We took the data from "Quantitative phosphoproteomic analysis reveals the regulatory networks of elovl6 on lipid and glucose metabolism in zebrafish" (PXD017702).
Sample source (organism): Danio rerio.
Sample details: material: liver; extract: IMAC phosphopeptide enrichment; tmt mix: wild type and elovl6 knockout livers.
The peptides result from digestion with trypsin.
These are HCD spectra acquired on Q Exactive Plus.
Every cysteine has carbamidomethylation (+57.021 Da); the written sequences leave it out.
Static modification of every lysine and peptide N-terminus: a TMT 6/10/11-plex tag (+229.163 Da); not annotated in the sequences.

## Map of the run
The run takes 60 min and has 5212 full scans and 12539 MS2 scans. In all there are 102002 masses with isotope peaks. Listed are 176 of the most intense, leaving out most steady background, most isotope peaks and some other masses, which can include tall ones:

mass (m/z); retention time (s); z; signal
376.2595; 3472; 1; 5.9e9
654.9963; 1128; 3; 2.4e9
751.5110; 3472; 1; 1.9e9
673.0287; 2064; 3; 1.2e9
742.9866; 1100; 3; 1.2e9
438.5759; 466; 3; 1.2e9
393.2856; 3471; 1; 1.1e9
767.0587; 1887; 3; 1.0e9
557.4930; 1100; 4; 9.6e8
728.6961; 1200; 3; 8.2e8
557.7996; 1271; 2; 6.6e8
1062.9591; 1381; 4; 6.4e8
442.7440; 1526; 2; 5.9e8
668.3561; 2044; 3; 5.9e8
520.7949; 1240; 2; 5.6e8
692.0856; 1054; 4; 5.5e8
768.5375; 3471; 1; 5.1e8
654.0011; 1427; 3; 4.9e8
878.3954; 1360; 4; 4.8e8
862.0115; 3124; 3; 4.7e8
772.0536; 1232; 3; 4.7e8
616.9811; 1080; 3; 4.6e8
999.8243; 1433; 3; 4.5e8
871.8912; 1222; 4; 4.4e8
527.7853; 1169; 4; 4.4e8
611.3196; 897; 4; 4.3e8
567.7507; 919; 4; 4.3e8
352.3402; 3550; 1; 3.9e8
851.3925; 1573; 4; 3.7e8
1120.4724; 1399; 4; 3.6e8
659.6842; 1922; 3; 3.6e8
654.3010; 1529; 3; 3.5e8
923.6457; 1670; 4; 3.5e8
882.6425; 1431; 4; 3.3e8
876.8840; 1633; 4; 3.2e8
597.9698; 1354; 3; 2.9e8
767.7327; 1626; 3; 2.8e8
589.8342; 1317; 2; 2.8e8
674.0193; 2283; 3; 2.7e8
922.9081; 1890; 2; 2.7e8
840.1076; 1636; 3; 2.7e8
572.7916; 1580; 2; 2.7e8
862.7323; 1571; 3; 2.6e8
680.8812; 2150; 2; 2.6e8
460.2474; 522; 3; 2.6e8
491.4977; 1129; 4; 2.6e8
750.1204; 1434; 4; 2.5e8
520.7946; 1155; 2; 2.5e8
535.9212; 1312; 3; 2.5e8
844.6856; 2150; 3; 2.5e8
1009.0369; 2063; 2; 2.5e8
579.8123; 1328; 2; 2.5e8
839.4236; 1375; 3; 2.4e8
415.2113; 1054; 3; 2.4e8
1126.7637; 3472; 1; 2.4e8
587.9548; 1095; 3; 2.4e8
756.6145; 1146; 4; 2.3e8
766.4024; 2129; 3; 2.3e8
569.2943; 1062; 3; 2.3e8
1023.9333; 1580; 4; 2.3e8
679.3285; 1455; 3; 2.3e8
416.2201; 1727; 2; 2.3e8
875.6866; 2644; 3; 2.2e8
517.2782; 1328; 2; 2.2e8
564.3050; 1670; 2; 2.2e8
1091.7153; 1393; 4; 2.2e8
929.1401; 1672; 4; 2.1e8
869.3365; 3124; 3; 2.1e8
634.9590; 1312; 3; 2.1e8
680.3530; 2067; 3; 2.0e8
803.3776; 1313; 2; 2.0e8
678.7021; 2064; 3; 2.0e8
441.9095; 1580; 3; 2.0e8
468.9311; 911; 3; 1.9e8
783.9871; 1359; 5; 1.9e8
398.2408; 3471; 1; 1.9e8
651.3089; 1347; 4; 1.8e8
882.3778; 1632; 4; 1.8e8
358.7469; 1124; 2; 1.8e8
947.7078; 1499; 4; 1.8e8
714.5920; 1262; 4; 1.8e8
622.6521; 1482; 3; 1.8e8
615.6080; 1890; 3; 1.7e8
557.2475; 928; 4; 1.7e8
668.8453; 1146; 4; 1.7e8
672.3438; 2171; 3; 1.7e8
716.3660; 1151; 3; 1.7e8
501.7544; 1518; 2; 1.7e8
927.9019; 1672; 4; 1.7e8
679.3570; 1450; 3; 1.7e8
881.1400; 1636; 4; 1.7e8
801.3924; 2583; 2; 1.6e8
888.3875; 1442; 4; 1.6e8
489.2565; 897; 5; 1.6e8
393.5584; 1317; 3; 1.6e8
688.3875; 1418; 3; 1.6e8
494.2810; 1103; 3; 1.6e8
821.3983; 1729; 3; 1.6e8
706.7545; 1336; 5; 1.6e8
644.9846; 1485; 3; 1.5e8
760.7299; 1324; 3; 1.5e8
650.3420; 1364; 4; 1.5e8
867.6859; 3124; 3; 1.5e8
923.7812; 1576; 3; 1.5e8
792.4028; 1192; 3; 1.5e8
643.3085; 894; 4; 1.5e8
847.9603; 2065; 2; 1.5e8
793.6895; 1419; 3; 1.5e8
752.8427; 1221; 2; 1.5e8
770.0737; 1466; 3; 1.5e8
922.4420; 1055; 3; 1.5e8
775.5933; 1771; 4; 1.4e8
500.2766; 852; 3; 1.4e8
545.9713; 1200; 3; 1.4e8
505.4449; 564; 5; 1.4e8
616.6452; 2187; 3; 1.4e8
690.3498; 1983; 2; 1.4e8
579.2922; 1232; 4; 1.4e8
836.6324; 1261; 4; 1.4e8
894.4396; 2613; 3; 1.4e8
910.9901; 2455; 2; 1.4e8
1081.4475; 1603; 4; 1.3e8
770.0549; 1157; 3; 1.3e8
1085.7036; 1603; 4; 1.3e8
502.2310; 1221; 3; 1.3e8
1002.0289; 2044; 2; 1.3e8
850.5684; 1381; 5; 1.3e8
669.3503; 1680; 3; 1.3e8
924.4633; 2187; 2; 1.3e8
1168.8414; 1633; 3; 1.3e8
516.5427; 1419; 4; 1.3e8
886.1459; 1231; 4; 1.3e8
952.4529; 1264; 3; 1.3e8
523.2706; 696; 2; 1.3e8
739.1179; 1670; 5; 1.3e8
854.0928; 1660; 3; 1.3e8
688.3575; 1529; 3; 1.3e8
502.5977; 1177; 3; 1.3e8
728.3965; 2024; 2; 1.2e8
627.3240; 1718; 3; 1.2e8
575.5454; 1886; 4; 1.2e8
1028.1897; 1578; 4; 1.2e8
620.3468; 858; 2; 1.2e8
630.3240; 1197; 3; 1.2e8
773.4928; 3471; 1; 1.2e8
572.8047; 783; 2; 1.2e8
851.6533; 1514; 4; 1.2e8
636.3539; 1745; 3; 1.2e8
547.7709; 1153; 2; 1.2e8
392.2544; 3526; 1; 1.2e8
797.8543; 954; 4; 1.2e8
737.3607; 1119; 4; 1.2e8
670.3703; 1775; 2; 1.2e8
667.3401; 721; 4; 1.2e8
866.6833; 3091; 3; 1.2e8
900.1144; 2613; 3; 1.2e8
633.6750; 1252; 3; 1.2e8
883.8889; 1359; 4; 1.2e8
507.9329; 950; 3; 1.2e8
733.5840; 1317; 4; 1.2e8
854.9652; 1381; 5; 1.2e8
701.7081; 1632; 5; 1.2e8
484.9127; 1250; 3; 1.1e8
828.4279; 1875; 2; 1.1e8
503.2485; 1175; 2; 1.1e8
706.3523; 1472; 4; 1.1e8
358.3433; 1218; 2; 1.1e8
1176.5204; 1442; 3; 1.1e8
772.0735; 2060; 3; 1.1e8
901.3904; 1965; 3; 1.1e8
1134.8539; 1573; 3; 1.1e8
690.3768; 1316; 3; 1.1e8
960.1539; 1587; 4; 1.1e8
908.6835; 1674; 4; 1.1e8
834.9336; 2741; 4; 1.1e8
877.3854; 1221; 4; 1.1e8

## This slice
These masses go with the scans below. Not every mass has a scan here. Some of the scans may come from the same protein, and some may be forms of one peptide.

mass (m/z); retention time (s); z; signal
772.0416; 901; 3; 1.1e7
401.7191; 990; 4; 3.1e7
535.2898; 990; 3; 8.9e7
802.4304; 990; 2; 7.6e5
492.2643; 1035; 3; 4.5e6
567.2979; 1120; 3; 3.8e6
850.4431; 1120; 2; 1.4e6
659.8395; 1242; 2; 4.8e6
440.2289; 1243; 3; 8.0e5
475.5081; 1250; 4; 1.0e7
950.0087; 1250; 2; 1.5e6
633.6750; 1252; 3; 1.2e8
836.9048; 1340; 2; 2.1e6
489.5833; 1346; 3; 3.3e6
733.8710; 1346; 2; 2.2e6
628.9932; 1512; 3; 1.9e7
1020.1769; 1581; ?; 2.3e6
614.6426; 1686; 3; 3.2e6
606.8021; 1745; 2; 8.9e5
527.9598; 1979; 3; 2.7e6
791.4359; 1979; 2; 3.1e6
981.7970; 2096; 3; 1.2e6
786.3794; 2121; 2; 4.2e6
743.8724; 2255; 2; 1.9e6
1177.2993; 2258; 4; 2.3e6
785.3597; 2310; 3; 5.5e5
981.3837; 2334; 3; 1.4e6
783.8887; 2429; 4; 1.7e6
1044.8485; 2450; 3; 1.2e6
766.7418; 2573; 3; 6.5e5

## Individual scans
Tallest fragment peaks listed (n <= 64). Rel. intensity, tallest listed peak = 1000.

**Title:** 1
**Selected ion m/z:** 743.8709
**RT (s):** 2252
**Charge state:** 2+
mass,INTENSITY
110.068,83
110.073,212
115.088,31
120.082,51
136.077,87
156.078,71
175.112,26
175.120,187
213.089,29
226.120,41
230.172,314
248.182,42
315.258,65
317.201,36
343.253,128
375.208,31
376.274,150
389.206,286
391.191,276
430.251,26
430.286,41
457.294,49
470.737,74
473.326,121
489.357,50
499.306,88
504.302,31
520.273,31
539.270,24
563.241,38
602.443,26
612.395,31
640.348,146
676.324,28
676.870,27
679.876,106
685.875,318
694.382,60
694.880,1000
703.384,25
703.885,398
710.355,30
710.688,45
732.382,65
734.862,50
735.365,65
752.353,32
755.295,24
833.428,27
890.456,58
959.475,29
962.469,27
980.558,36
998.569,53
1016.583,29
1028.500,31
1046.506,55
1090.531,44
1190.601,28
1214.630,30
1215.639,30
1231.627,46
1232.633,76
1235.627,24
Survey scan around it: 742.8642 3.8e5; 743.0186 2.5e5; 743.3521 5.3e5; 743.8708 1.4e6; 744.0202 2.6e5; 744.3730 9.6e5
Plausible peptides:
1. LSS[Phospho]LTLGDSER, probability 0.98
Source protein: Rho guanine nucleotide exchange factor 11 isoform X1 (arhgef11, A0AC58FZK2)
Fragment ions: 175.120 -> y1 | 391.191 -> y3 | 563.241 -> y5 | 676.324 -> y6 | 890.456 -> y8 | 343.253 -> b1 | 430.286 -> b2 | 959.475 -> y9-H3PO4 | 1046.506 -> y10-H3PO4 | 499.306 -> b3-H3PO4 | 612.395 -> b4-H3PO4 | 998.569 -> b8-H3PO4 | 1214.630 -> b10-H3PO4 | 315.258 -> a1 | 694.880 -> precursor-H3PO4^2 | 734.862 -> precursor-H2O^2 | 735.365 -> precursor-NH3^2 | 230.172 -> tag ion | 1215.639 -> b10-H3PO4 13C

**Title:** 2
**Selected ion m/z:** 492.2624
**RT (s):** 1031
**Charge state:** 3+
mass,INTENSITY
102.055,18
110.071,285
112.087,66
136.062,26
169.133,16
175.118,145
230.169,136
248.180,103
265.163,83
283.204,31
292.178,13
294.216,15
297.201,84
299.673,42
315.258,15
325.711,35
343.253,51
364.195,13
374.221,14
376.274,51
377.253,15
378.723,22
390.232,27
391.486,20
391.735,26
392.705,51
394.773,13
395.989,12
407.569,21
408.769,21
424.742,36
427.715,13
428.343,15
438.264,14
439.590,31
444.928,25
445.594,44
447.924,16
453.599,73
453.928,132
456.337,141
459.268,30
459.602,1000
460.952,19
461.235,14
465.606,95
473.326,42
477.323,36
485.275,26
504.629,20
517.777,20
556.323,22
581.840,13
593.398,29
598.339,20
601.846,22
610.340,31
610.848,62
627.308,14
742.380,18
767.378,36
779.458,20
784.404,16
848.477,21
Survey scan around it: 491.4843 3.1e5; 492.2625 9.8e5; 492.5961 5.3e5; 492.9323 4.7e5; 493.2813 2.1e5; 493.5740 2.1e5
Plausible peptides:
1. LLHGES[Phospho]PTRR, probability 0.99
Source protein: Regulating synaptic membrane exocytosis protein 2 isoform X1 (rims2b, A0AC58I091)
Fragment ions: 175.118 -> y1 | 265.163 -> y4^2 | 343.253 -> b1 | 456.337 -> b2 | 593.398 -> b3 | 297.201 -> b3^2 | 325.711 -> b4^2 | 779.458 -> b5 | 390.232 -> b5^2 | 598.339 -> y5-H3PO4 | 299.673 -> y5-H3PO4^2 | 364.195 -> y6-H3PO4^2 | 784.404 -> y7-H3PO4 | 392.705 -> y7-H3PO4^2 | 461.235 -> y8-H3PO4^2 | 517.777 -> y9-H3PO4^2 | 848.477 -> b6-H3PO4 | 424.742 -> b6-H3PO4^2 | 601.846 -> b9-H3PO4^2 | 315.258 -> a1 | 428.343 -> a2 | 459.602 -> precursor-H3PO4^3 | 102.055 -> E immonium | 110.071 -> H immonium | 112.087 -> R-NH3 immonium | 230.169 -> tag ion

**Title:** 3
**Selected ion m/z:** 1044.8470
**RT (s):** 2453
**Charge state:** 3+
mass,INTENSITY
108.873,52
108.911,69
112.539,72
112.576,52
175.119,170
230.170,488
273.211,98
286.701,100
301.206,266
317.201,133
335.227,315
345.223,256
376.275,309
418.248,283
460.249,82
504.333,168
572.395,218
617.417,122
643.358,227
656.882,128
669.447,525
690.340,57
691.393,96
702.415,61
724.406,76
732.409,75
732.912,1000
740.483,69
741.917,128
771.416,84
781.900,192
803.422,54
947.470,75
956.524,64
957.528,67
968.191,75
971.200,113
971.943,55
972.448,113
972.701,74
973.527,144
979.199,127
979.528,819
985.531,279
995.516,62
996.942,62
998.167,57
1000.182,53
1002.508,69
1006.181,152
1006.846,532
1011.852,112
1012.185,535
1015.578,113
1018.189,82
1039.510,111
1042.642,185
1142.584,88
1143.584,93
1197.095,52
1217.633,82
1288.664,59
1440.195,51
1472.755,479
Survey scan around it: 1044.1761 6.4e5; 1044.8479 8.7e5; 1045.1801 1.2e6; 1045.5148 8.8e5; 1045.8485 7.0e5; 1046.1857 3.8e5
Plausible peptides:
1. STPQPASGKS[Phospho]T[Phospho]PSASDVLLTEDAVR, probability 0.65
2. STPQPAS[Phospho]GKST[Phospho]PSASDVLLTEDAVR, probability 0.30
The doubt is over which residue is modified.
Source protein: Transcription initiation factor IIF subunit alpha (gtf2f1, A0AB32T7Y2)
Fragment ions, assuming the first: 175.119 -> y1 | 345.223 -> y3 | 460.249 -> y4 | 690.340 -> y6 | 803.422 -> y7 | 1015.578 -> y9 | 1217.633 -> y11 | 1288.664 -> y12 | 1472.755 -> y14 | 317.201 -> b1 | 418.248 -> b2 | 643.358 -> b4 | 656.882 -> b9^2 | 691.393 -> b10-H3PO4^2 | 781.900 -> b11-H3PO4^2 | 1012.185 -> precursor-H3PO4^3 | 230.170 -> tag ion

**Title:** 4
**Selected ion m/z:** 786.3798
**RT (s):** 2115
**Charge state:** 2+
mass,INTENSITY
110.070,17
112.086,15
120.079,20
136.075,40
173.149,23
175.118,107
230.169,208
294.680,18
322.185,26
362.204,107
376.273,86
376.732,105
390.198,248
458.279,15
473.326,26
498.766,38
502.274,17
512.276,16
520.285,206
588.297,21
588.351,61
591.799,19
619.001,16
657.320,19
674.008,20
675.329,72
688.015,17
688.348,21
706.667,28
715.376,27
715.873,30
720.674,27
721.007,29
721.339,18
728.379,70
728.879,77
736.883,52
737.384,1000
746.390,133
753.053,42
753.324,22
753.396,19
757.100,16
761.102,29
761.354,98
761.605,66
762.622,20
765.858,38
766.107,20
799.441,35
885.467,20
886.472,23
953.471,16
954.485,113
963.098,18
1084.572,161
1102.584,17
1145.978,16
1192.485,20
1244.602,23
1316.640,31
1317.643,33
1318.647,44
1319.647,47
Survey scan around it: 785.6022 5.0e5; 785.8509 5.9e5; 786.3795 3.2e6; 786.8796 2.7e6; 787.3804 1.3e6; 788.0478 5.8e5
Plausible peptides:
1. CPTSPLS[Phospho]PTFR, probability 0.99
Source protein: Drebrin-like protein A isoform X1 (si:dkey-40c11.2, F1QWF1)
Fragment ions: 175.118 -> y1 | 322.185 -> y2 | 520.285 -> y4 | 390.198 -> b1 | 588.297 -> b3 | 675.329 -> b4 | 885.467 -> b6 | 502.274 -> y4-H2O | 799.441 -> y7-H3PO4 | 886.472 -> y8-H3PO4 | 1084.572 -> y10-H3PO4 | 657.320 -> b4-H2O | 954.485 -> b7-H3PO4 | 362.204 -> a1 | 737.384 -> precursor-H3PO4^2 | 112.086 -> R-NH3 immonium | 120.079 -> F immonium | 230.169 -> tag ion

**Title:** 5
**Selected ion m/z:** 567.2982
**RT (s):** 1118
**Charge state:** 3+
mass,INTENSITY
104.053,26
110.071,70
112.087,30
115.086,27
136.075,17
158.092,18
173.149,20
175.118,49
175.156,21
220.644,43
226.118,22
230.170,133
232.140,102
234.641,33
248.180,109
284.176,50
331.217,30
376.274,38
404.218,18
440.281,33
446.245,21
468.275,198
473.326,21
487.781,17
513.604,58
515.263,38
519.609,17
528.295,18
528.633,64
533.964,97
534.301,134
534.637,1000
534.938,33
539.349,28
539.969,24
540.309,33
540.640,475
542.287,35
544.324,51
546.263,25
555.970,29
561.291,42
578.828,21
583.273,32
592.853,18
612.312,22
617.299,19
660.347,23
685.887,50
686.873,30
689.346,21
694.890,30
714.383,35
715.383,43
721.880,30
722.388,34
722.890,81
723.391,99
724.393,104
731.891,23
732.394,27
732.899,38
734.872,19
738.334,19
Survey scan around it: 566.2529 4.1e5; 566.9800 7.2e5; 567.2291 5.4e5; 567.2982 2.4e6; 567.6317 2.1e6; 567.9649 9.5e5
Plausible peptides:
1. SES[Phospho]LKAQGEGR, probability 0.95
Source protein: Rho guanine nucleotide exchange factor 11 isoform X1 (arhgef11, A0AC58FZK2)
Fragment ions: 175.118 -> y1 | 232.140 -> y2 | 546.263 -> y5 | 617.299 -> y6 | 487.781 -> y7^2 | 544.324 -> y8^2 | 446.245 -> b2 | 734.872 -> b9^2 | 158.092 -> y1-NH3 | 578.828 -> y9-H3PO4^2 | 515.263 -> b3-H3PO4 | 592.853 -> b7-H3PO4^2 | 685.887 -> b9-H3PO4^2 | 534.637 -> precursor-H3PO4^3 | 561.291 -> precursor-H2O^3 | 112.087 -> R-NH3 immonium | 230.170 -> tag ion

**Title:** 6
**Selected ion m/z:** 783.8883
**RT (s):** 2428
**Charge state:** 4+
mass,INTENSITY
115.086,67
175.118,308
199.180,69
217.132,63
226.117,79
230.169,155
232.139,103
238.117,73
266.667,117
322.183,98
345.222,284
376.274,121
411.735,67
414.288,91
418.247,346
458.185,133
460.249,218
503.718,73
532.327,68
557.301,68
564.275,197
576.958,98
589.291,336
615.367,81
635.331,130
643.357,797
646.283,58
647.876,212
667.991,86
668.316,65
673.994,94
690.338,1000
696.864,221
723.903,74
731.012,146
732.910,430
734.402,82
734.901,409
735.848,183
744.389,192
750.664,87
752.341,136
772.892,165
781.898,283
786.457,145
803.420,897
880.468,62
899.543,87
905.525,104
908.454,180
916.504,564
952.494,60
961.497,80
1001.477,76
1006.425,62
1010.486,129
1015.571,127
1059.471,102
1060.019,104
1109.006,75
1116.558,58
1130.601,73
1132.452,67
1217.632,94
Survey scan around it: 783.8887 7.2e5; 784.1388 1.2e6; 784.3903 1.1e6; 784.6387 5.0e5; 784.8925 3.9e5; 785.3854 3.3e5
Plausible peptides:
1. STPQPAS[Phospho]GKST[Phospho]PSASDVLLTEDAVR, probability 0.60
2. STPQPAS[Phospho]GKS[Phospho]TPSASDVLLTEDAVR, probability 0.30
The doubt is over which residue is modified.
Source protein: Transcription initiation factor IIF subunit alpha (gtf2f1, A0AB32T7Y2)
Fragment ions, assuming the first: 175.118 -> y1 | 345.222 -> y3 | 460.249 -> y4 | 589.291 -> y5 | 690.338 -> y6 | 803.420 -> y7 | 916.504 -> y8 | 1015.571 -> y9 | 1130.601 -> y10 | 1217.632 -> y11 | 418.247 -> b2 | 643.357 -> b4 | 696.864 -> b9^2 | 1059.471 -> b16^2 | 1109.006 -> b17^2 | 880.468 -> b7-H3PO4 | 647.876 -> b9-H3PO4^2 | 781.898 -> b11-H3PO4^2 | 1010.486 -> b16-H3PO4^2 | 1060.019 -> b17-H3PO4^2 | 1116.558 -> b18-H3PO4^2 | 615.367 -> a4 | 226.117 -> internal PQ | 458.185 -> internal PSASD | 230.169 -> tag ion

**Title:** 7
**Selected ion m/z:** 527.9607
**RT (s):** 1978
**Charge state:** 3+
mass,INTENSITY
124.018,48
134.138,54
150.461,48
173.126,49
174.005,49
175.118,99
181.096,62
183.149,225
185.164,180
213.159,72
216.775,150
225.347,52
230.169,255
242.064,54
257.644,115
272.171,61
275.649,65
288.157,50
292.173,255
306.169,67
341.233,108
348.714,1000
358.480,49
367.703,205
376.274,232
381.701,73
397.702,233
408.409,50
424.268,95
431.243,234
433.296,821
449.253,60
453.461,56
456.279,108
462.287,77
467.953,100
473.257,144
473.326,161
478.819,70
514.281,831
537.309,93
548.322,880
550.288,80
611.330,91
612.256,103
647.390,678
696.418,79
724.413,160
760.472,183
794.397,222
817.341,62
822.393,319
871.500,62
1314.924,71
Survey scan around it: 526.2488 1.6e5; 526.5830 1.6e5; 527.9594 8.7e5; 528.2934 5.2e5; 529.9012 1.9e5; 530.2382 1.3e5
Plausible peptides:
1. SNT[Phospho]PIIVDGK, probability 0.98
Source protein: Glucose-6-phosphate isomerase (gpia, A0A8M1PDD1)
Fragment ions: 376.274 -> y1 | 433.296 -> y2 | 548.322 -> y3 | 647.390 -> y4 | 760.472 -> y5 | 431.243 -> b2 | 612.256 -> b3 | 822.393 -> b5 | 514.281 -> b3-H3PO4 | 611.330 -> b4-H3PO4 | 724.413 -> b5-H3PO4 | 794.397 -> a5 | 185.164 -> internal IV-CO | 213.159 -> internal IV | 230.169 -> tag ion

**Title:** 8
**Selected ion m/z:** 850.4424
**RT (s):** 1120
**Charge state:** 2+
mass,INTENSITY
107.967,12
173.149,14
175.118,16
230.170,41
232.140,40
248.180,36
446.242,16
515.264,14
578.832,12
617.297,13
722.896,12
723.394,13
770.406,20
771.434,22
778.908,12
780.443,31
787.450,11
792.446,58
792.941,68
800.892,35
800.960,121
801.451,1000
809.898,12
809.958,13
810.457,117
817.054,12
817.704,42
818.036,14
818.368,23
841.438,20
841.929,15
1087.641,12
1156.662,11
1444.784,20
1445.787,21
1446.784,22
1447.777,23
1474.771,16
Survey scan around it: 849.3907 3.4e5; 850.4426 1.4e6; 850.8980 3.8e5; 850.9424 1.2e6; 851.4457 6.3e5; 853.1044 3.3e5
Same neutral mass as scan 5, at another charge and at about the same time. The peaks in common include that scan's b2, y1, y2 and y6.
Plausible peptides:
1. SES[Phospho]LKAQGEGR, probability 0.99
Source protein: Rho guanine nucleotide exchange factor 11 isoform X1 (arhgef11, A0AC58FZK2)
Fragment ions: 175.118 -> y1 | 232.140 -> y2 | 617.297 -> y6 | 1087.641 -> y8 | 446.242 -> b2 | 1156.662 -> y9-H3PO4 | 578.832 -> y9-H3PO4^2 | 515.264 -> b3-H3PO4 | 801.451 -> precursor-H3PO4^2 | 841.438 -> precursor-H2O^2 | 841.929 -> precursor-NH3^2 | 230.170 -> tag ion

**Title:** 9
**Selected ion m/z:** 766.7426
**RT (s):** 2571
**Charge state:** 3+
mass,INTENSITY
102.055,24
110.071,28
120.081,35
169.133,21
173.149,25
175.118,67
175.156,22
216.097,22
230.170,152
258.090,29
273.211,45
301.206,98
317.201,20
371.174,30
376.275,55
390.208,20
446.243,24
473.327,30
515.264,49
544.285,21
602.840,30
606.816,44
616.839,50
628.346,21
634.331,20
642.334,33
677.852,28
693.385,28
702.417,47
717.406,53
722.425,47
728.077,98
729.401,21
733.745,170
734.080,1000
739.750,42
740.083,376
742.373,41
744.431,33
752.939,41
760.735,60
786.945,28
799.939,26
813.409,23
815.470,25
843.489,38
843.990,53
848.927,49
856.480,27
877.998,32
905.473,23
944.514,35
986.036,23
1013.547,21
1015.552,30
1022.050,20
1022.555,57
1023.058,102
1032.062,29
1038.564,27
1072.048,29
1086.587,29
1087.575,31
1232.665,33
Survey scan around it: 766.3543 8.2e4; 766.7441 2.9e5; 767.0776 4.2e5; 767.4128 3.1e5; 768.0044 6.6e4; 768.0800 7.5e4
Plausible peptides:
1. SES[Phospho]IEKAAEAAALVSQR, probability 0.99
Source protein: Drebrin-like protein A isoform X1 (si:dkey-40c11.2, F1QWF1)
Fragment ions: 175.118 -> y1 | 390.208 -> y3 | 744.431 -> y7 | 815.470 -> y8 | 944.514 -> y9 | 1015.552 -> y10 | 1086.587 -> y11 | 722.425 -> y12^2 | 786.945 -> y13^2 | 843.489 -> y14^2 | 317.201 -> b1 | 446.243 -> b2 | 606.816 -> b6^2 | 642.334 -> b7^2 | 677.852 -> b8^2 | 742.373 -> b9^2 | 813.409 -> b11^2 | 848.927 -> b12^2 | 905.473 -> b13^2 | 877.998 -> y15-H3PO4^2 | 515.264 -> b3-H3PO4 | 628.346 -> b4-H3PO4 | 693.385 -> b9-H3PO4^2 | 799.939 -> b12-H3PO4^2 | 856.480 -> b13-H3PO4^2 | 734.080 -> precursor-H3PO4^3 | 760.735 -> precursor-H2O^3 | 216.097 -> internal SQ | 102.055 -> E immonium | 230.170 -> tag ion | 843.990 -> y14^2 13C

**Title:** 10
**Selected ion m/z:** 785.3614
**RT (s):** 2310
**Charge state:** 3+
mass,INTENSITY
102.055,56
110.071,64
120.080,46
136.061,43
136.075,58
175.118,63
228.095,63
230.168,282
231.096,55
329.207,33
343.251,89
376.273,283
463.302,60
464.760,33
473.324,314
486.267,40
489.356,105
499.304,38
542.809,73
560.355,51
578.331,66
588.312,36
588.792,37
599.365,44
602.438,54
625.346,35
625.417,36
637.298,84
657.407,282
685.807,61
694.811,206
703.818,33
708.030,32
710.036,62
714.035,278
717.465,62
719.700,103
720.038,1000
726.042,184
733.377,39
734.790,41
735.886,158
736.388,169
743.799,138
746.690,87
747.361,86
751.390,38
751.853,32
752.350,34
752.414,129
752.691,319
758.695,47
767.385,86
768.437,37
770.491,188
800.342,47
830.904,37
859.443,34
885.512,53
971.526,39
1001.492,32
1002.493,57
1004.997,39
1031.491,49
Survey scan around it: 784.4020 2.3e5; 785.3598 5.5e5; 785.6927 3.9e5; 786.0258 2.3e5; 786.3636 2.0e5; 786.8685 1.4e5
Plausible peptides:
1. LS[Phospho]SGS[Phospho]FRDDDDIPSPK, probability 0.50
2. LSS[Phospho]GS[Phospho]FRDDDDIPSPK, probability 0.45
The doubt is over which residue is modified.
Source protein: Pleckstrin homology domain-containing family G member 1 isoform X1 (LOC101886810, A0A8M9PWN4)
Fragment ions, assuming the first: 376.273 -> y1 | 473.324 -> y2 | 560.355 -> y3 | 657.407 -> y4 | 329.207 -> y4^2 | 770.491 -> y5 | 885.512 -> y6 | 767.385 -> y11^2 | 343.251 -> b1 | 499.304 -> b3-H3PO4 | 743.799 -> b11-H3PO4^2 | 800.342 -> b12-H3PO4^2 | 752.691 -> precursor-H3PO4^3 | 120.080 -> F immonium | 230.168 -> tag ion

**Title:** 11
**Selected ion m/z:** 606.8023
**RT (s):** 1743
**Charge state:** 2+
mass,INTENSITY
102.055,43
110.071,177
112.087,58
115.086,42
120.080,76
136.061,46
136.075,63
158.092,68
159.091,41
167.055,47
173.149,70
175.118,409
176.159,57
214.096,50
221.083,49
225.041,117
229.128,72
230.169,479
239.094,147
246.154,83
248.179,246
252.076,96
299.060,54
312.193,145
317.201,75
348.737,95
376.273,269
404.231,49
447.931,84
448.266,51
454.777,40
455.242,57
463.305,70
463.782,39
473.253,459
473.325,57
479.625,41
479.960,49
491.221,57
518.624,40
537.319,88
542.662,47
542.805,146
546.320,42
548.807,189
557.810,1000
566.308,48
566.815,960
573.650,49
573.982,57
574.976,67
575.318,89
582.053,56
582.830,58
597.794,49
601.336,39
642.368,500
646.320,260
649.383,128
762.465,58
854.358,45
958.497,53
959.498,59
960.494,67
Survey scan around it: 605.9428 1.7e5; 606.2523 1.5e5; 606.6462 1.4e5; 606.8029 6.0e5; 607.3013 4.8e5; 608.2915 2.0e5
Plausible peptides:
1. SSS[Phospho]PWLAR, probability 0.98
Source protein: Zinc finger and BTB domain-containing protein 46 isoform X1 (zbtb46, A0A8M9PL10)
Fragment ions: 175.118 -> y1 | 246.154 -> y2 | 642.368 -> y5 | 317.201 -> b1 | 404.231 -> b2 | 854.358 -> b5 | 158.092 -> y1-NH3 | 229.128 -> y2-NH3 | 473.253 -> b3-H3PO4 | 557.810 -> precursor-H3PO4^2 | 597.794 -> precursor-H2O^2 | 112.087 -> R-NH3 immonium | 159.091 -> W immonium | 230.169 -> tag ion

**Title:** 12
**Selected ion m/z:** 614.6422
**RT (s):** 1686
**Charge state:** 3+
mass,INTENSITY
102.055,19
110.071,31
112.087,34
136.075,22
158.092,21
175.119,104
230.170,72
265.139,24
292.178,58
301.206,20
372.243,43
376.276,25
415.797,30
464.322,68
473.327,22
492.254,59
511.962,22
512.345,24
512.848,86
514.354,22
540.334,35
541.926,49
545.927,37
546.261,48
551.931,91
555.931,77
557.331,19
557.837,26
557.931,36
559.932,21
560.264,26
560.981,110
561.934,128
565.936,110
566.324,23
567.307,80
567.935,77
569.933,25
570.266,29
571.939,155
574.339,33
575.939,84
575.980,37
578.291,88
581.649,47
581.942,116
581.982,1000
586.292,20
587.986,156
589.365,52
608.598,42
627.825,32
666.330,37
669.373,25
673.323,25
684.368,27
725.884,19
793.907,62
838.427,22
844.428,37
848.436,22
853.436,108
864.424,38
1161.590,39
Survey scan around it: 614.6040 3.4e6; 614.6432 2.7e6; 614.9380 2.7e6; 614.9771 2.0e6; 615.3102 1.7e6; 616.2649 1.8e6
Plausible peptides:
1. AGS[Phospho]RPTVCDVITTR, probability 0.98
Source protein: SH2B adapter protein 1 isoform X2 (sh2b1, A0AC58ITS2)
Fragment ions: 175.119 -> y1 | 589.365 -> y5 | 864.424 -> y7 | 1161.590 -> y10 | 301.206 -> b1 | 158.092 -> y1-NH3 | 292.178 -> b4-H3PO4^2 | 578.291 -> b9-H3PO4^2 | 627.825 -> b10-H3PO4^2 | 684.368 -> b11-H3PO4^2 | 581.982 -> precursor-H3PO4^3 | 112.087 -> R-NH3 immonium | 230.170 -> tag ion

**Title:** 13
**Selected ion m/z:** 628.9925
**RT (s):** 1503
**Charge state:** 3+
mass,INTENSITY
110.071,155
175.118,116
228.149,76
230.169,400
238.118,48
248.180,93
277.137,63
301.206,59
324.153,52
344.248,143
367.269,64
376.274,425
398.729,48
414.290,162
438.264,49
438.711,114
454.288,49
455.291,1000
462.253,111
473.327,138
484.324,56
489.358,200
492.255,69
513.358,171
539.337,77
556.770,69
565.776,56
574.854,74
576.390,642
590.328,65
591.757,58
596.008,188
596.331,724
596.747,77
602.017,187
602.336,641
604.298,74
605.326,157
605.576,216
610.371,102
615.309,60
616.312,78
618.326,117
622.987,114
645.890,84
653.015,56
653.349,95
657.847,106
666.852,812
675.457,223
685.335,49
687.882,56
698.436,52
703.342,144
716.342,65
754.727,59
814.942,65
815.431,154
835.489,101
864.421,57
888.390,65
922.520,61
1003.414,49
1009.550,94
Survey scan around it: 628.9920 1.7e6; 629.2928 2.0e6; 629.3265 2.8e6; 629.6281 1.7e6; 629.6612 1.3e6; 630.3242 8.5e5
Plausible peptides:
1. RAEAEPS[Phospho]CVSLK, probability 0.70
2. something unlisted, probability 0.30
Source protein: Uncharacterized protein isoform X1 (LOC567883, A0AC58JF82), if the peptide is right
Fragment ions: 376.274 -> y1 | 489.358 -> y2 | 576.390 -> y3 | 675.457 -> y4 | 835.489 -> y5 | 556.770 -> b8-H3PO4^2 | 596.747 -> b8-H2O^2 | 596.331 -> precursor-H3PO4^3 | 622.987 -> precursor-H2O^3 | 230.169 -> tag ion

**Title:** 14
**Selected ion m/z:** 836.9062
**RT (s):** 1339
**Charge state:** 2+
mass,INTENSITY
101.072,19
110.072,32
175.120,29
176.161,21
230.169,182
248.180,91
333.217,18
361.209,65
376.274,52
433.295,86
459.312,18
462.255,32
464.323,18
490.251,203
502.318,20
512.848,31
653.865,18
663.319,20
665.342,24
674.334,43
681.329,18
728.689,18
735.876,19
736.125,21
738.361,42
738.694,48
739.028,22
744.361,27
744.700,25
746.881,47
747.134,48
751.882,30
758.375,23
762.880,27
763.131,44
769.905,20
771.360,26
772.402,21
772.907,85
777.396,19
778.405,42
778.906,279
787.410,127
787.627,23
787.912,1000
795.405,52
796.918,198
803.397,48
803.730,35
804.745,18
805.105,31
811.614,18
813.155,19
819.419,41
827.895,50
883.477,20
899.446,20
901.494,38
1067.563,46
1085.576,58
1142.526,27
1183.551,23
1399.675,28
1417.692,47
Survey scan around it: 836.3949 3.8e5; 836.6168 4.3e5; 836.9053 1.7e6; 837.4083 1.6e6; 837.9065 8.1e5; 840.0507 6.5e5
Plausible peptides:
1. MEPSPQSSS[Phospho]GK, probability 0.50
2. MEPSPQSS[Phospho]SGK, probability 0.30
3. MEPSPQS[Phospho]SSGK, probability 0.20
The doubt is over which residue is modified.
Source protein: Transcription initiation factor IIF subunit alpha (gtf2f1, A0AB32T7Y2)
Fragment ions, assuming the first: 376.274 -> y1 | 433.295 -> y2 | 1183.551 -> y9 | 361.209 -> b1 | 490.251 -> b2 | 674.334 -> b4 | 899.446 -> b6 | 502.318 -> y3-H3PO4 | 901.494 -> y7-H3PO4 | 1085.576 -> y9-H3PO4 | 1142.526 -> b9-H3PO4 | 333.217 -> a1 | 462.255 -> a2 | 787.912 -> precursor-H3PO4^2 | 827.895 -> precursor-H2O^2 | 101.072 -> Q immonium | 230.169 -> tag ion

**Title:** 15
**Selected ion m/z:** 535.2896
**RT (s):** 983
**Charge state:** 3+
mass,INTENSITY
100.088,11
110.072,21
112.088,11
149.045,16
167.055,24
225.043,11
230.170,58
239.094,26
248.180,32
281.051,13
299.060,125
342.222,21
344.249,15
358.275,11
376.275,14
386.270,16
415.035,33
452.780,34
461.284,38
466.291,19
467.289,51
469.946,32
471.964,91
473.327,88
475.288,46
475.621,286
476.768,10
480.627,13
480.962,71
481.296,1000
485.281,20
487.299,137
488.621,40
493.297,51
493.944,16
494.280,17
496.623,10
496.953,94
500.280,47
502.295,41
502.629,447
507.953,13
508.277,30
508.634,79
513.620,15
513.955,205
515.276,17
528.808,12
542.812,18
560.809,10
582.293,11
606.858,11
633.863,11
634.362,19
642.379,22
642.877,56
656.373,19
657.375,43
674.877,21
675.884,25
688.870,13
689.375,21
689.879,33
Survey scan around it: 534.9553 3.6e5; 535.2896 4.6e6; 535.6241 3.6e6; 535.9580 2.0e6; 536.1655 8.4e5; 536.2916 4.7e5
Plausible peptides:
1. RM[Oxidation]S[Phospho]FQRPK, probability 0.99
Source protein: Oxidation resistance protein 1 (oxr1a, A0A8M9PD70)
Fragment ions: 376.275 -> y1 | 473.327 -> y2 | 452.780 -> y5^2 | 386.270 -> b1 | 487.299 -> y6-H3PO4^2 | 560.809 -> y7-H3PO4^2 | 358.275 -> a1 | 502.629 -> precursor-H3PO4^3 | 513.955 -> precursor-CH4SO^3 | 112.088 -> R-NH3 immonium | 230.170 -> tag ion

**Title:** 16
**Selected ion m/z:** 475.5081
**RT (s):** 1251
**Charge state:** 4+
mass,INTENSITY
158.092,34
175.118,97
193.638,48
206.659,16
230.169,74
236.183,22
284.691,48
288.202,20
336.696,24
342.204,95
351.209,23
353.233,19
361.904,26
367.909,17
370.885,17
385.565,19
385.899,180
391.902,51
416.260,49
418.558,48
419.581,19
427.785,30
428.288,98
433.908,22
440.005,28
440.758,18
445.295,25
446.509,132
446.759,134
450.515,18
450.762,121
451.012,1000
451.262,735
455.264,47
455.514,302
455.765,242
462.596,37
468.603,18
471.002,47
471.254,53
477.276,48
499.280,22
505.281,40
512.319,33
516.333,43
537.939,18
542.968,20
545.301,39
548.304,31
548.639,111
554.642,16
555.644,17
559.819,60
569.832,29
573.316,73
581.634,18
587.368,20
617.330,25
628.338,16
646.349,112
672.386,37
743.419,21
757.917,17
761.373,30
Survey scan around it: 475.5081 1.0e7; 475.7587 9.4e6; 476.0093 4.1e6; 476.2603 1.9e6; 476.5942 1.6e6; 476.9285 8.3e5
Plausible peptides:
1. RLS[Phospho]DKDTEQIR, probability 0.99
Source protein: Suppressor of fused homolog (sufu, Q7ZVZ9)
Fragment ions: 175.118 -> y1 | 288.202 -> y2 | 416.260 -> y3 | 545.301 -> y4 | 646.349 -> y5 | 761.373 -> y6 | 559.819 -> y7^2 | 617.330 -> y8^2 | 193.638 -> b1^2 | 418.558 -> b6^3 | 537.939 -> b9^3 | 158.092 -> y1-NH3 | 628.338 -> y5-H2O | 284.691 -> b3-H3PO4^2 | 342.204 -> b4-H3PO4^2 | 451.012 -> precursor-H3PO4^4 | 471.002 -> precursor-H2O^4 | 471.254 -> precursor-NH3^4 | 230.169 -> tag ion | 451.262 -> precursor-H3PO4^4 13C

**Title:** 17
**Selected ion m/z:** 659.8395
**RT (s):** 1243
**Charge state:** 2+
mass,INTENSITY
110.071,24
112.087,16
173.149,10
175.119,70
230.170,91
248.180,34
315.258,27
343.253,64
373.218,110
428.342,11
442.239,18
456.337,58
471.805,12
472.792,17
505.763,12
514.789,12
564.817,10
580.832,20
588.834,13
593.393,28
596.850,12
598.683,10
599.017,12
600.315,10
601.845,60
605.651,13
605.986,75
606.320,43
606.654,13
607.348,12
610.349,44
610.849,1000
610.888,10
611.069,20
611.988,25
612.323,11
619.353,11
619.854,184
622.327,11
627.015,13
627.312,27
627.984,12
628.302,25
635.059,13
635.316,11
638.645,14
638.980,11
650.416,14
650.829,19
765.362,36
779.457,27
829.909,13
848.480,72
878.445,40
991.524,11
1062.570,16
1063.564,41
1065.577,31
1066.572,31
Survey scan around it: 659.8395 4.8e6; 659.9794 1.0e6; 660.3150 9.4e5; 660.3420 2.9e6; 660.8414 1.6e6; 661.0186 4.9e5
Compared with scan 2, the neutral mass is about 156.10 Da lighter. Shared peaks include scan 2's b1, b2, b3, b5 and y1.
Plausible peptides:
1. LLHGES[Phospho]PTR, probability 0.99
Source protein: Regulating synaptic membrane exocytosis protein 2 isoform X1 (rims2b, A0AC58I091)
Fragment ions: 175.119 -> y1 | 373.218 -> y3 | 343.253 -> b1 | 456.337 -> b2 | 593.393 -> b3 | 650.416 -> b4 | 779.457 -> b5 | 442.239 -> y4-H3PO4 | 628.302 -> y6-H3PO4 | 765.362 -> y7-H3PO4 | 878.445 -> y8-H3PO4 | 848.480 -> b6-H3PO4 | 315.258 -> a1 | 428.342 -> a2 | 610.849 -> precursor-H3PO4^2 | 650.829 -> precursor-H2O^2 | 110.071 -> H immonium | 112.087 -> R-NH3 immonium | 230.170 -> tag ion

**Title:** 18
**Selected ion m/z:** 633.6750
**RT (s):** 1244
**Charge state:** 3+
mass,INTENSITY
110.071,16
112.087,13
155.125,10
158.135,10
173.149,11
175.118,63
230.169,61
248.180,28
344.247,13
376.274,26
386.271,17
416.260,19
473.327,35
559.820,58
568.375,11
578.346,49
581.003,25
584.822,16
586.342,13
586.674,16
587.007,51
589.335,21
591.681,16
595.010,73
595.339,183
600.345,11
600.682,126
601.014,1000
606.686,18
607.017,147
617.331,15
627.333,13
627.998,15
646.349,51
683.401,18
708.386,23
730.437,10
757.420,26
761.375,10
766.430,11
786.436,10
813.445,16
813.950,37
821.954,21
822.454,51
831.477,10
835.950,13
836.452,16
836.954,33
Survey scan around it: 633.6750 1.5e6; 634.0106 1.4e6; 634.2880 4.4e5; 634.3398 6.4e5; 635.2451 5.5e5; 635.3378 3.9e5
Same neutral mass as scan 16, in a different charge state and at about the same time. Recurring here: that scan's y1, y3, y5, y6, y7^2 and y8^2.
Plausible peptides:
1. RLS[Phospho]DKDTEQIR, probability 0.99
Source protein: Suppressor of fused homolog (sufu, Q7ZVZ9)
Fragment ions: 175.118 -> y1 | 416.260 -> y3 | 646.349 -> y5 | 761.375 -> y6 | 559.820 -> y7^2 | 617.331 -> y8^2 | 386.271 -> b1 | 627.333 -> b6^2 | 708.386 -> y10-H3PO4^2 | 568.375 -> b3-H3PO4 | 683.401 -> b4-H3PO4 | 578.346 -> b6-H3PO4^2 | 757.420 -> b9-H3PO4^2 | 601.014 -> precursor-H3PO4^3 | 627.998 -> precursor-NH3^3 | 112.087 -> R-NH3 immonium | 230.169 -> tag ion

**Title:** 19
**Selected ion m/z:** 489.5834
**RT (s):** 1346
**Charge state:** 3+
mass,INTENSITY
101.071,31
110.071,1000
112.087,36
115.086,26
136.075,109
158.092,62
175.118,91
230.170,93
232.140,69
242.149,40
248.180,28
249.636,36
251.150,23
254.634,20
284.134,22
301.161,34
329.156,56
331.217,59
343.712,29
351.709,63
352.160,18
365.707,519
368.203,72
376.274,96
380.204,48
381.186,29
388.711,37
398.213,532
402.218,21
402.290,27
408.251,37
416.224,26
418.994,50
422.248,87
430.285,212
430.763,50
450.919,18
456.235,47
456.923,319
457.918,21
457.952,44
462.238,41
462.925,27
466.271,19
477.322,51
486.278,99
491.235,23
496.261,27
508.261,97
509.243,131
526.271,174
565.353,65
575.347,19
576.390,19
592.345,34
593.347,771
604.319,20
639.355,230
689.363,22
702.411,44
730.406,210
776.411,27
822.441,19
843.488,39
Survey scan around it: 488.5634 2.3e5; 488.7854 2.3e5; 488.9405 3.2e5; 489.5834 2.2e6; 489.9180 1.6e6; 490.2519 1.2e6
Plausible peptides:
1. TVYHLQPS[Phospho]GR, probability 0.99
Source protein: S-adenosylmethionine synthase (mat1a, Q7ZW04)
Fragment ions: 175.118 -> y1 | 232.140 -> y2 | 331.217 -> b1 | 430.285 -> b2 | 593.347 -> b3 | 730.406 -> b4 | 365.707 -> b4^2 | 843.488 -> b5 | 422.248 -> b5^2 | 486.278 -> b6^2 | 158.092 -> y1-NH3 | 301.161 -> y3-H3PO4 | 398.213 -> y4-H3PO4 | 526.271 -> y5-H3PO4 | 639.355 -> y6-H3PO4 | 776.411 -> y7-H3PO4 | 388.711 -> y7-H3PO4^2 | 402.290 -> a2 | 565.353 -> a3 | 702.411 -> a4 | 456.923 -> precursor-H3PO4^3 | 242.149 -> internal LQ | 251.150 -> internal HL | 101.071 -> Q immonium | 110.071 -> H immonium | 112.087 -> R-NH3 immonium | 136.075 -> Y immonium | 230.170 -> tag ion

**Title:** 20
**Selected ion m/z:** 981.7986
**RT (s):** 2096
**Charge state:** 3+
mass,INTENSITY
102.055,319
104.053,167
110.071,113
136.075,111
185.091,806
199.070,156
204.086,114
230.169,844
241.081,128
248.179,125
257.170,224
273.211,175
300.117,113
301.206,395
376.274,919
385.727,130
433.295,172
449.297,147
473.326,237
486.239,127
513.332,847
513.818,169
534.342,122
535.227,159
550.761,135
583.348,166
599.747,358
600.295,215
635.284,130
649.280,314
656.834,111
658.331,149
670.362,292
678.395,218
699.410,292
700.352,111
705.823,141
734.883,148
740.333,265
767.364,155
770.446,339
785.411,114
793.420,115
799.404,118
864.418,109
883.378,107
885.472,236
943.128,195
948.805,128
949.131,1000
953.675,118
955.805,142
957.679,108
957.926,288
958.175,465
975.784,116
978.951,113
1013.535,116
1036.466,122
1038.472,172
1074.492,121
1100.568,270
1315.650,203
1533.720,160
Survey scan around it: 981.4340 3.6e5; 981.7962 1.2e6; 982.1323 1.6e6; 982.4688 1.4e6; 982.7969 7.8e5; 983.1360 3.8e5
Plausible peptides:
1. RQS[Phospho]SDADEVISMSQSQDAWHK, probability 0.75
2. RQSS[Phospho]DADEVISMSQSQDAWHK, probability 0.25
The doubt is over which residue is modified.
Source protein: Amyloid-beta A4 precursor protein-binding family A member 3 (si:ch73-40i7.5, A0AB32TZJ2)
Fragment ions, assuming the first: 376.274 -> y1 | 513.332 -> y2 | 257.170 -> y2^2 | 699.410 -> y3 | 770.446 -> y4 | 385.727 -> y4^2 | 885.472 -> y5 | 1013.535 -> y6 | 1100.568 -> y7 | 1315.650 -> y9 | 658.331 -> y9^2 | 1533.720 -> y11 | 767.364 -> y11^2 | 883.378 -> b5 | 535.227 -> b7^2 | 599.747 -> b8^2 | 649.280 -> b9^2 | 705.823 -> b10^2 | 583.348 -> b3-H3PO4 | 785.411 -> b5-H3PO4 | 486.239 -> b7-H3PO4^2 | 550.761 -> b8-H3PO4^2 | 600.295 -> b9-H3PO4^2 | 656.834 -> b10-H3PO4^2 | 700.352 -> b11-H3PO4^2 | 740.333 -> b11-H2O^2 | 1038.472 -> b17-H3PO4^2 | 949.131 -> precursor-H3PO4^3 | 975.784 -> precursor-H2O^3 | 102.055 -> E immonium | 104.053 -> M immonium | 110.071 -> H immonium | 230.169 -> tag ion

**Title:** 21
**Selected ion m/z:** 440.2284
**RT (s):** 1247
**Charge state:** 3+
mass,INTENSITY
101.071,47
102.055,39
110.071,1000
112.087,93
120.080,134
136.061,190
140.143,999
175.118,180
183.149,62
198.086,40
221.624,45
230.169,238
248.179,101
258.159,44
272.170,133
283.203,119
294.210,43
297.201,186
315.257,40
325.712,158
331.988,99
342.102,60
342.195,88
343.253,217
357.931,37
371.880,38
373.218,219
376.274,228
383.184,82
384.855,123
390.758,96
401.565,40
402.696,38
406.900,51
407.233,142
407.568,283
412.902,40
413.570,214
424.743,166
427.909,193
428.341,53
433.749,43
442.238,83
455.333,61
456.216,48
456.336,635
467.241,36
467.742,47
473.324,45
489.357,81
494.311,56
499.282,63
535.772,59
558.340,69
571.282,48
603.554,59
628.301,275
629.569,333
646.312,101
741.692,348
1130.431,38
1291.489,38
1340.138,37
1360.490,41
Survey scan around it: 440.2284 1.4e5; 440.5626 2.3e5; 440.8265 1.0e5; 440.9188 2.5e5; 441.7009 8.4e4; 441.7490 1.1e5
The same neutral mass as scan 17, at another charge and at about the same time. Recurring here: scan 17's b1, b2, y1 and y3.
Plausible peptides:
1. LLHGES[Phospho]PTR, probability 0.98
Source protein: Regulating synaptic membrane exocytosis protein 2 isoform X1 (rims2b, A0AC58I091)
Fragment ions: 175.118 -> y1 | 373.218 -> y3 | 343.253 -> b1 | 456.336 -> b2 | 297.201 -> b3^2 | 325.712 -> b4^2 | 442.238 -> y4-H3PO4 | 221.624 -> y4-H3PO4^2 | 571.282 -> y5-H3PO4 | 628.301 -> y6-H3PO4 | 383.184 -> y7-H3PO4^2 | 424.743 -> b6-H3PO4^2 | 315.257 -> a1 | 428.341 -> a2 | 407.568 -> precursor-H3PO4^3 | 102.055 -> E immonium | 110.071 -> H immonium | 112.087 -> R-NH3 immonium | 230.169 -> tag ion

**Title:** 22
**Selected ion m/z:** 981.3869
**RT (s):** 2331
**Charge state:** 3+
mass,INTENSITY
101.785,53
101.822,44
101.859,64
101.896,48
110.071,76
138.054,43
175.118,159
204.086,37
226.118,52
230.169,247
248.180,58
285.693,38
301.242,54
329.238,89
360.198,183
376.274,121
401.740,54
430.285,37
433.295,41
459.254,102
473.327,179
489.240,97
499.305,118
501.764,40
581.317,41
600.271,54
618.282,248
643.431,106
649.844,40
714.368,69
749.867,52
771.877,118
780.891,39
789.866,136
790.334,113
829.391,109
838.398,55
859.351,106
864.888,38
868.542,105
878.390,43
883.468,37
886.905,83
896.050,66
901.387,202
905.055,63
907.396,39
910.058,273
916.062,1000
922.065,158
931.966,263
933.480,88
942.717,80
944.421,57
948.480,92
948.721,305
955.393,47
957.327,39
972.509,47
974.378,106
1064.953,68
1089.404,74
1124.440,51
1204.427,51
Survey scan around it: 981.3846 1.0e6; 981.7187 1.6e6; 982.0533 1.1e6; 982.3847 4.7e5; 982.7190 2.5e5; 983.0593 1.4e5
Plausible peptides:
1. VTS[Phospho]FRDLMHEDDDDS[Phospho]GDEEGQR, probability 0.98
Source protein: NSFL1 cofactor p47 (nsfl1c, Q5U3U1)
Fragment ions: 175.118 -> y1 | 360.198 -> y3 | 489.240 -> y4 | 618.282 -> y5 | 790.334 -> y7 | 957.327 -> y8 | 329.238 -> b1 | 430.285 -> b2 | 878.390 -> b12^2 | 600.271 -> y5-H2O | 859.351 -> y8-H3PO4 | 974.378 -> y9-H3PO4 | 1089.404 -> y10-H3PO4 | 1204.427 -> y11-H3PO4 | 1124.440 -> y19-H3PO4^2 | 499.305 -> b3-H3PO4 | 401.740 -> b5-H3PO4^2 | 459.254 -> b6-H3PO4^2 | 581.317 -> b8-H3PO4^2 | 649.844 -> b9-H3PO4^2 | 714.368 -> b10-H3PO4^2 | 771.877 -> b11-H3PO4^2 | 829.391 -> b12-H3PO4^2 | 886.905 -> b13-H3PO4^2 | 944.421 -> b14-H3PO4^2 | 301.242 -> a1 | 948.721 -> precursor-H3PO4^3 | 110.071 -> H immonium | 230.169 -> tag ion

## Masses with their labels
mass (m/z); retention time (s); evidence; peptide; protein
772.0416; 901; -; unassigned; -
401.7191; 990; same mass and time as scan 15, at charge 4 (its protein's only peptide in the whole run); RM[Oxidation]S[Phospho]FQRPK; oxr1a (rests on one peptide)
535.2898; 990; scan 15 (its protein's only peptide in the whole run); RM[Oxidation]S[Phospho]FQRPK; oxr1a (rests on one peptide)
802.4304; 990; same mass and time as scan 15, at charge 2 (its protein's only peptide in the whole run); RM[Oxidation]S[Phospho]FQRPK; oxr1a (rests on one peptide)
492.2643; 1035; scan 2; LLHGES[Phospho]PTRR; rims2b
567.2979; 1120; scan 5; SES[Phospho]LKAQGEGR; arhgef11
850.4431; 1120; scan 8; SES[Phospho]LKAQGEGR; arhgef11
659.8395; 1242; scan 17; LLHGES[Phospho]PTR; rims2b
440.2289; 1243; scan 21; LLHGES[Phospho]PTR; rims2b
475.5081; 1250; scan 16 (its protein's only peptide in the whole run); RLS[Phospho]DKDTEQIR; sufu (rests on one peptide)
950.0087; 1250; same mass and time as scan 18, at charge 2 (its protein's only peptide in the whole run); RLS[Phospho]DKDTEQIR; sufu (rests on one peptide)
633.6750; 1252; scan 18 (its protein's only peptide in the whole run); RLS[Phospho]DKDTEQIR; sufu (rests on one peptide)
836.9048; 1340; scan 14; MEPSPQSSS[Phospho]GK (site uncertain); gtf2f1
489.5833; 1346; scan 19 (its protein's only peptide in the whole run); TVYHLQPS[Phospho]GR; mat1a (rests on one peptide)
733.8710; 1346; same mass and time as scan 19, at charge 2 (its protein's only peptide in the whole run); TVYHLQPS[Phospho]GR; mat1a (rests on one peptide)
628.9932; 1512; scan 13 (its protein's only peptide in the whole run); RAEAEPS[Phospho]CVSLK (uncertain); Uncharacterized protein isoform X1 (A0AC58JF82), if the peptide is right (rests on one peptide)
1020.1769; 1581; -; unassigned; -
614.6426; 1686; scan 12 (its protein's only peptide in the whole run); AGS[Phospho]RPTVCDVITTR; sh2b1 (rests on one peptide)
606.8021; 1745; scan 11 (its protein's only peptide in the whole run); SSS[Phospho]PWLAR; zbtb46 (rests on one peptide)
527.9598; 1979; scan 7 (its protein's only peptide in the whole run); SNT[Phospho]PIIVDGK; gpia (rests on one peptide)
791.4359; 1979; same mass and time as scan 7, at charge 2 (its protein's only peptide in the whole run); SNT[Phospho]PIIVDGK; gpia (rests on one peptide)
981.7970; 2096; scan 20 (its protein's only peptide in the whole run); RQS[Phospho]SDADEVISMSQSQDAWHK (site uncertain); si:ch73-40i7.5 (rests on one peptide)
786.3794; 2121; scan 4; CPTSPLS[Phospho]PTFR; si:dkey-40c11.2
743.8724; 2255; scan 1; LSS[Phospho]LTLGDSER; arhgef11
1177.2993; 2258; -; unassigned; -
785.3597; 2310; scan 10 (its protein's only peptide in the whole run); LS[Phospho]SGS[Phospho]FRDDDDIPSPK (site uncertain); Pleckstrin homology domain-containing family G member 1 isoform X1 (A0A8M9PWN4) (rests on one peptide)
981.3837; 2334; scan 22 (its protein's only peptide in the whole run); VTS[Phospho]FRDLMHEDDDDS[Phospho]GDEEGQR; nsfl1c (rests on one peptide)
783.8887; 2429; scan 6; STPQPAS[Phospho]GKST[Phospho]PSASDVLLTEDAVR (site uncertain); gtf2f1
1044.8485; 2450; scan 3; STPQPASGKS[Phospho]T[Phospho]PSASDVLLTEDAVR (site uncertain); gtf2f1
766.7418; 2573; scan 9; SES[Phospho]IEKAAEAAALVSQR; si:dkey-40c11.2

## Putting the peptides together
- Scans 1, 5 and 8: 2 peptides of Rho guanine nucleotide exchange factor 11 isoform X1 (arhgef11, A0AC58FZK2). These scans cover residues 29-39 and 632-642 of its 1433 residues.
- Scans 2, 17 and 21: 2 peptides of Regulating synaptic membrane exocytosis protein 2 isoform X1 (rims2b, A0AC58I091). These scans cover residues 912-921 of its 1847 residues.
- Scans 3, 6 and 14: 2 peptides of Transcription initiation factor IIF subunit alpha (gtf2f1, A0AB32T7Y2). These scans cover residues 469-504 of its 561 residues.
- Scans 4 and 9: 2 peptides of Drebrin-like protein A isoform X1 (si:dkey-40c11.2, F1QWF1). These scans cover residues 269-285 and 365-375 of its 745 residues.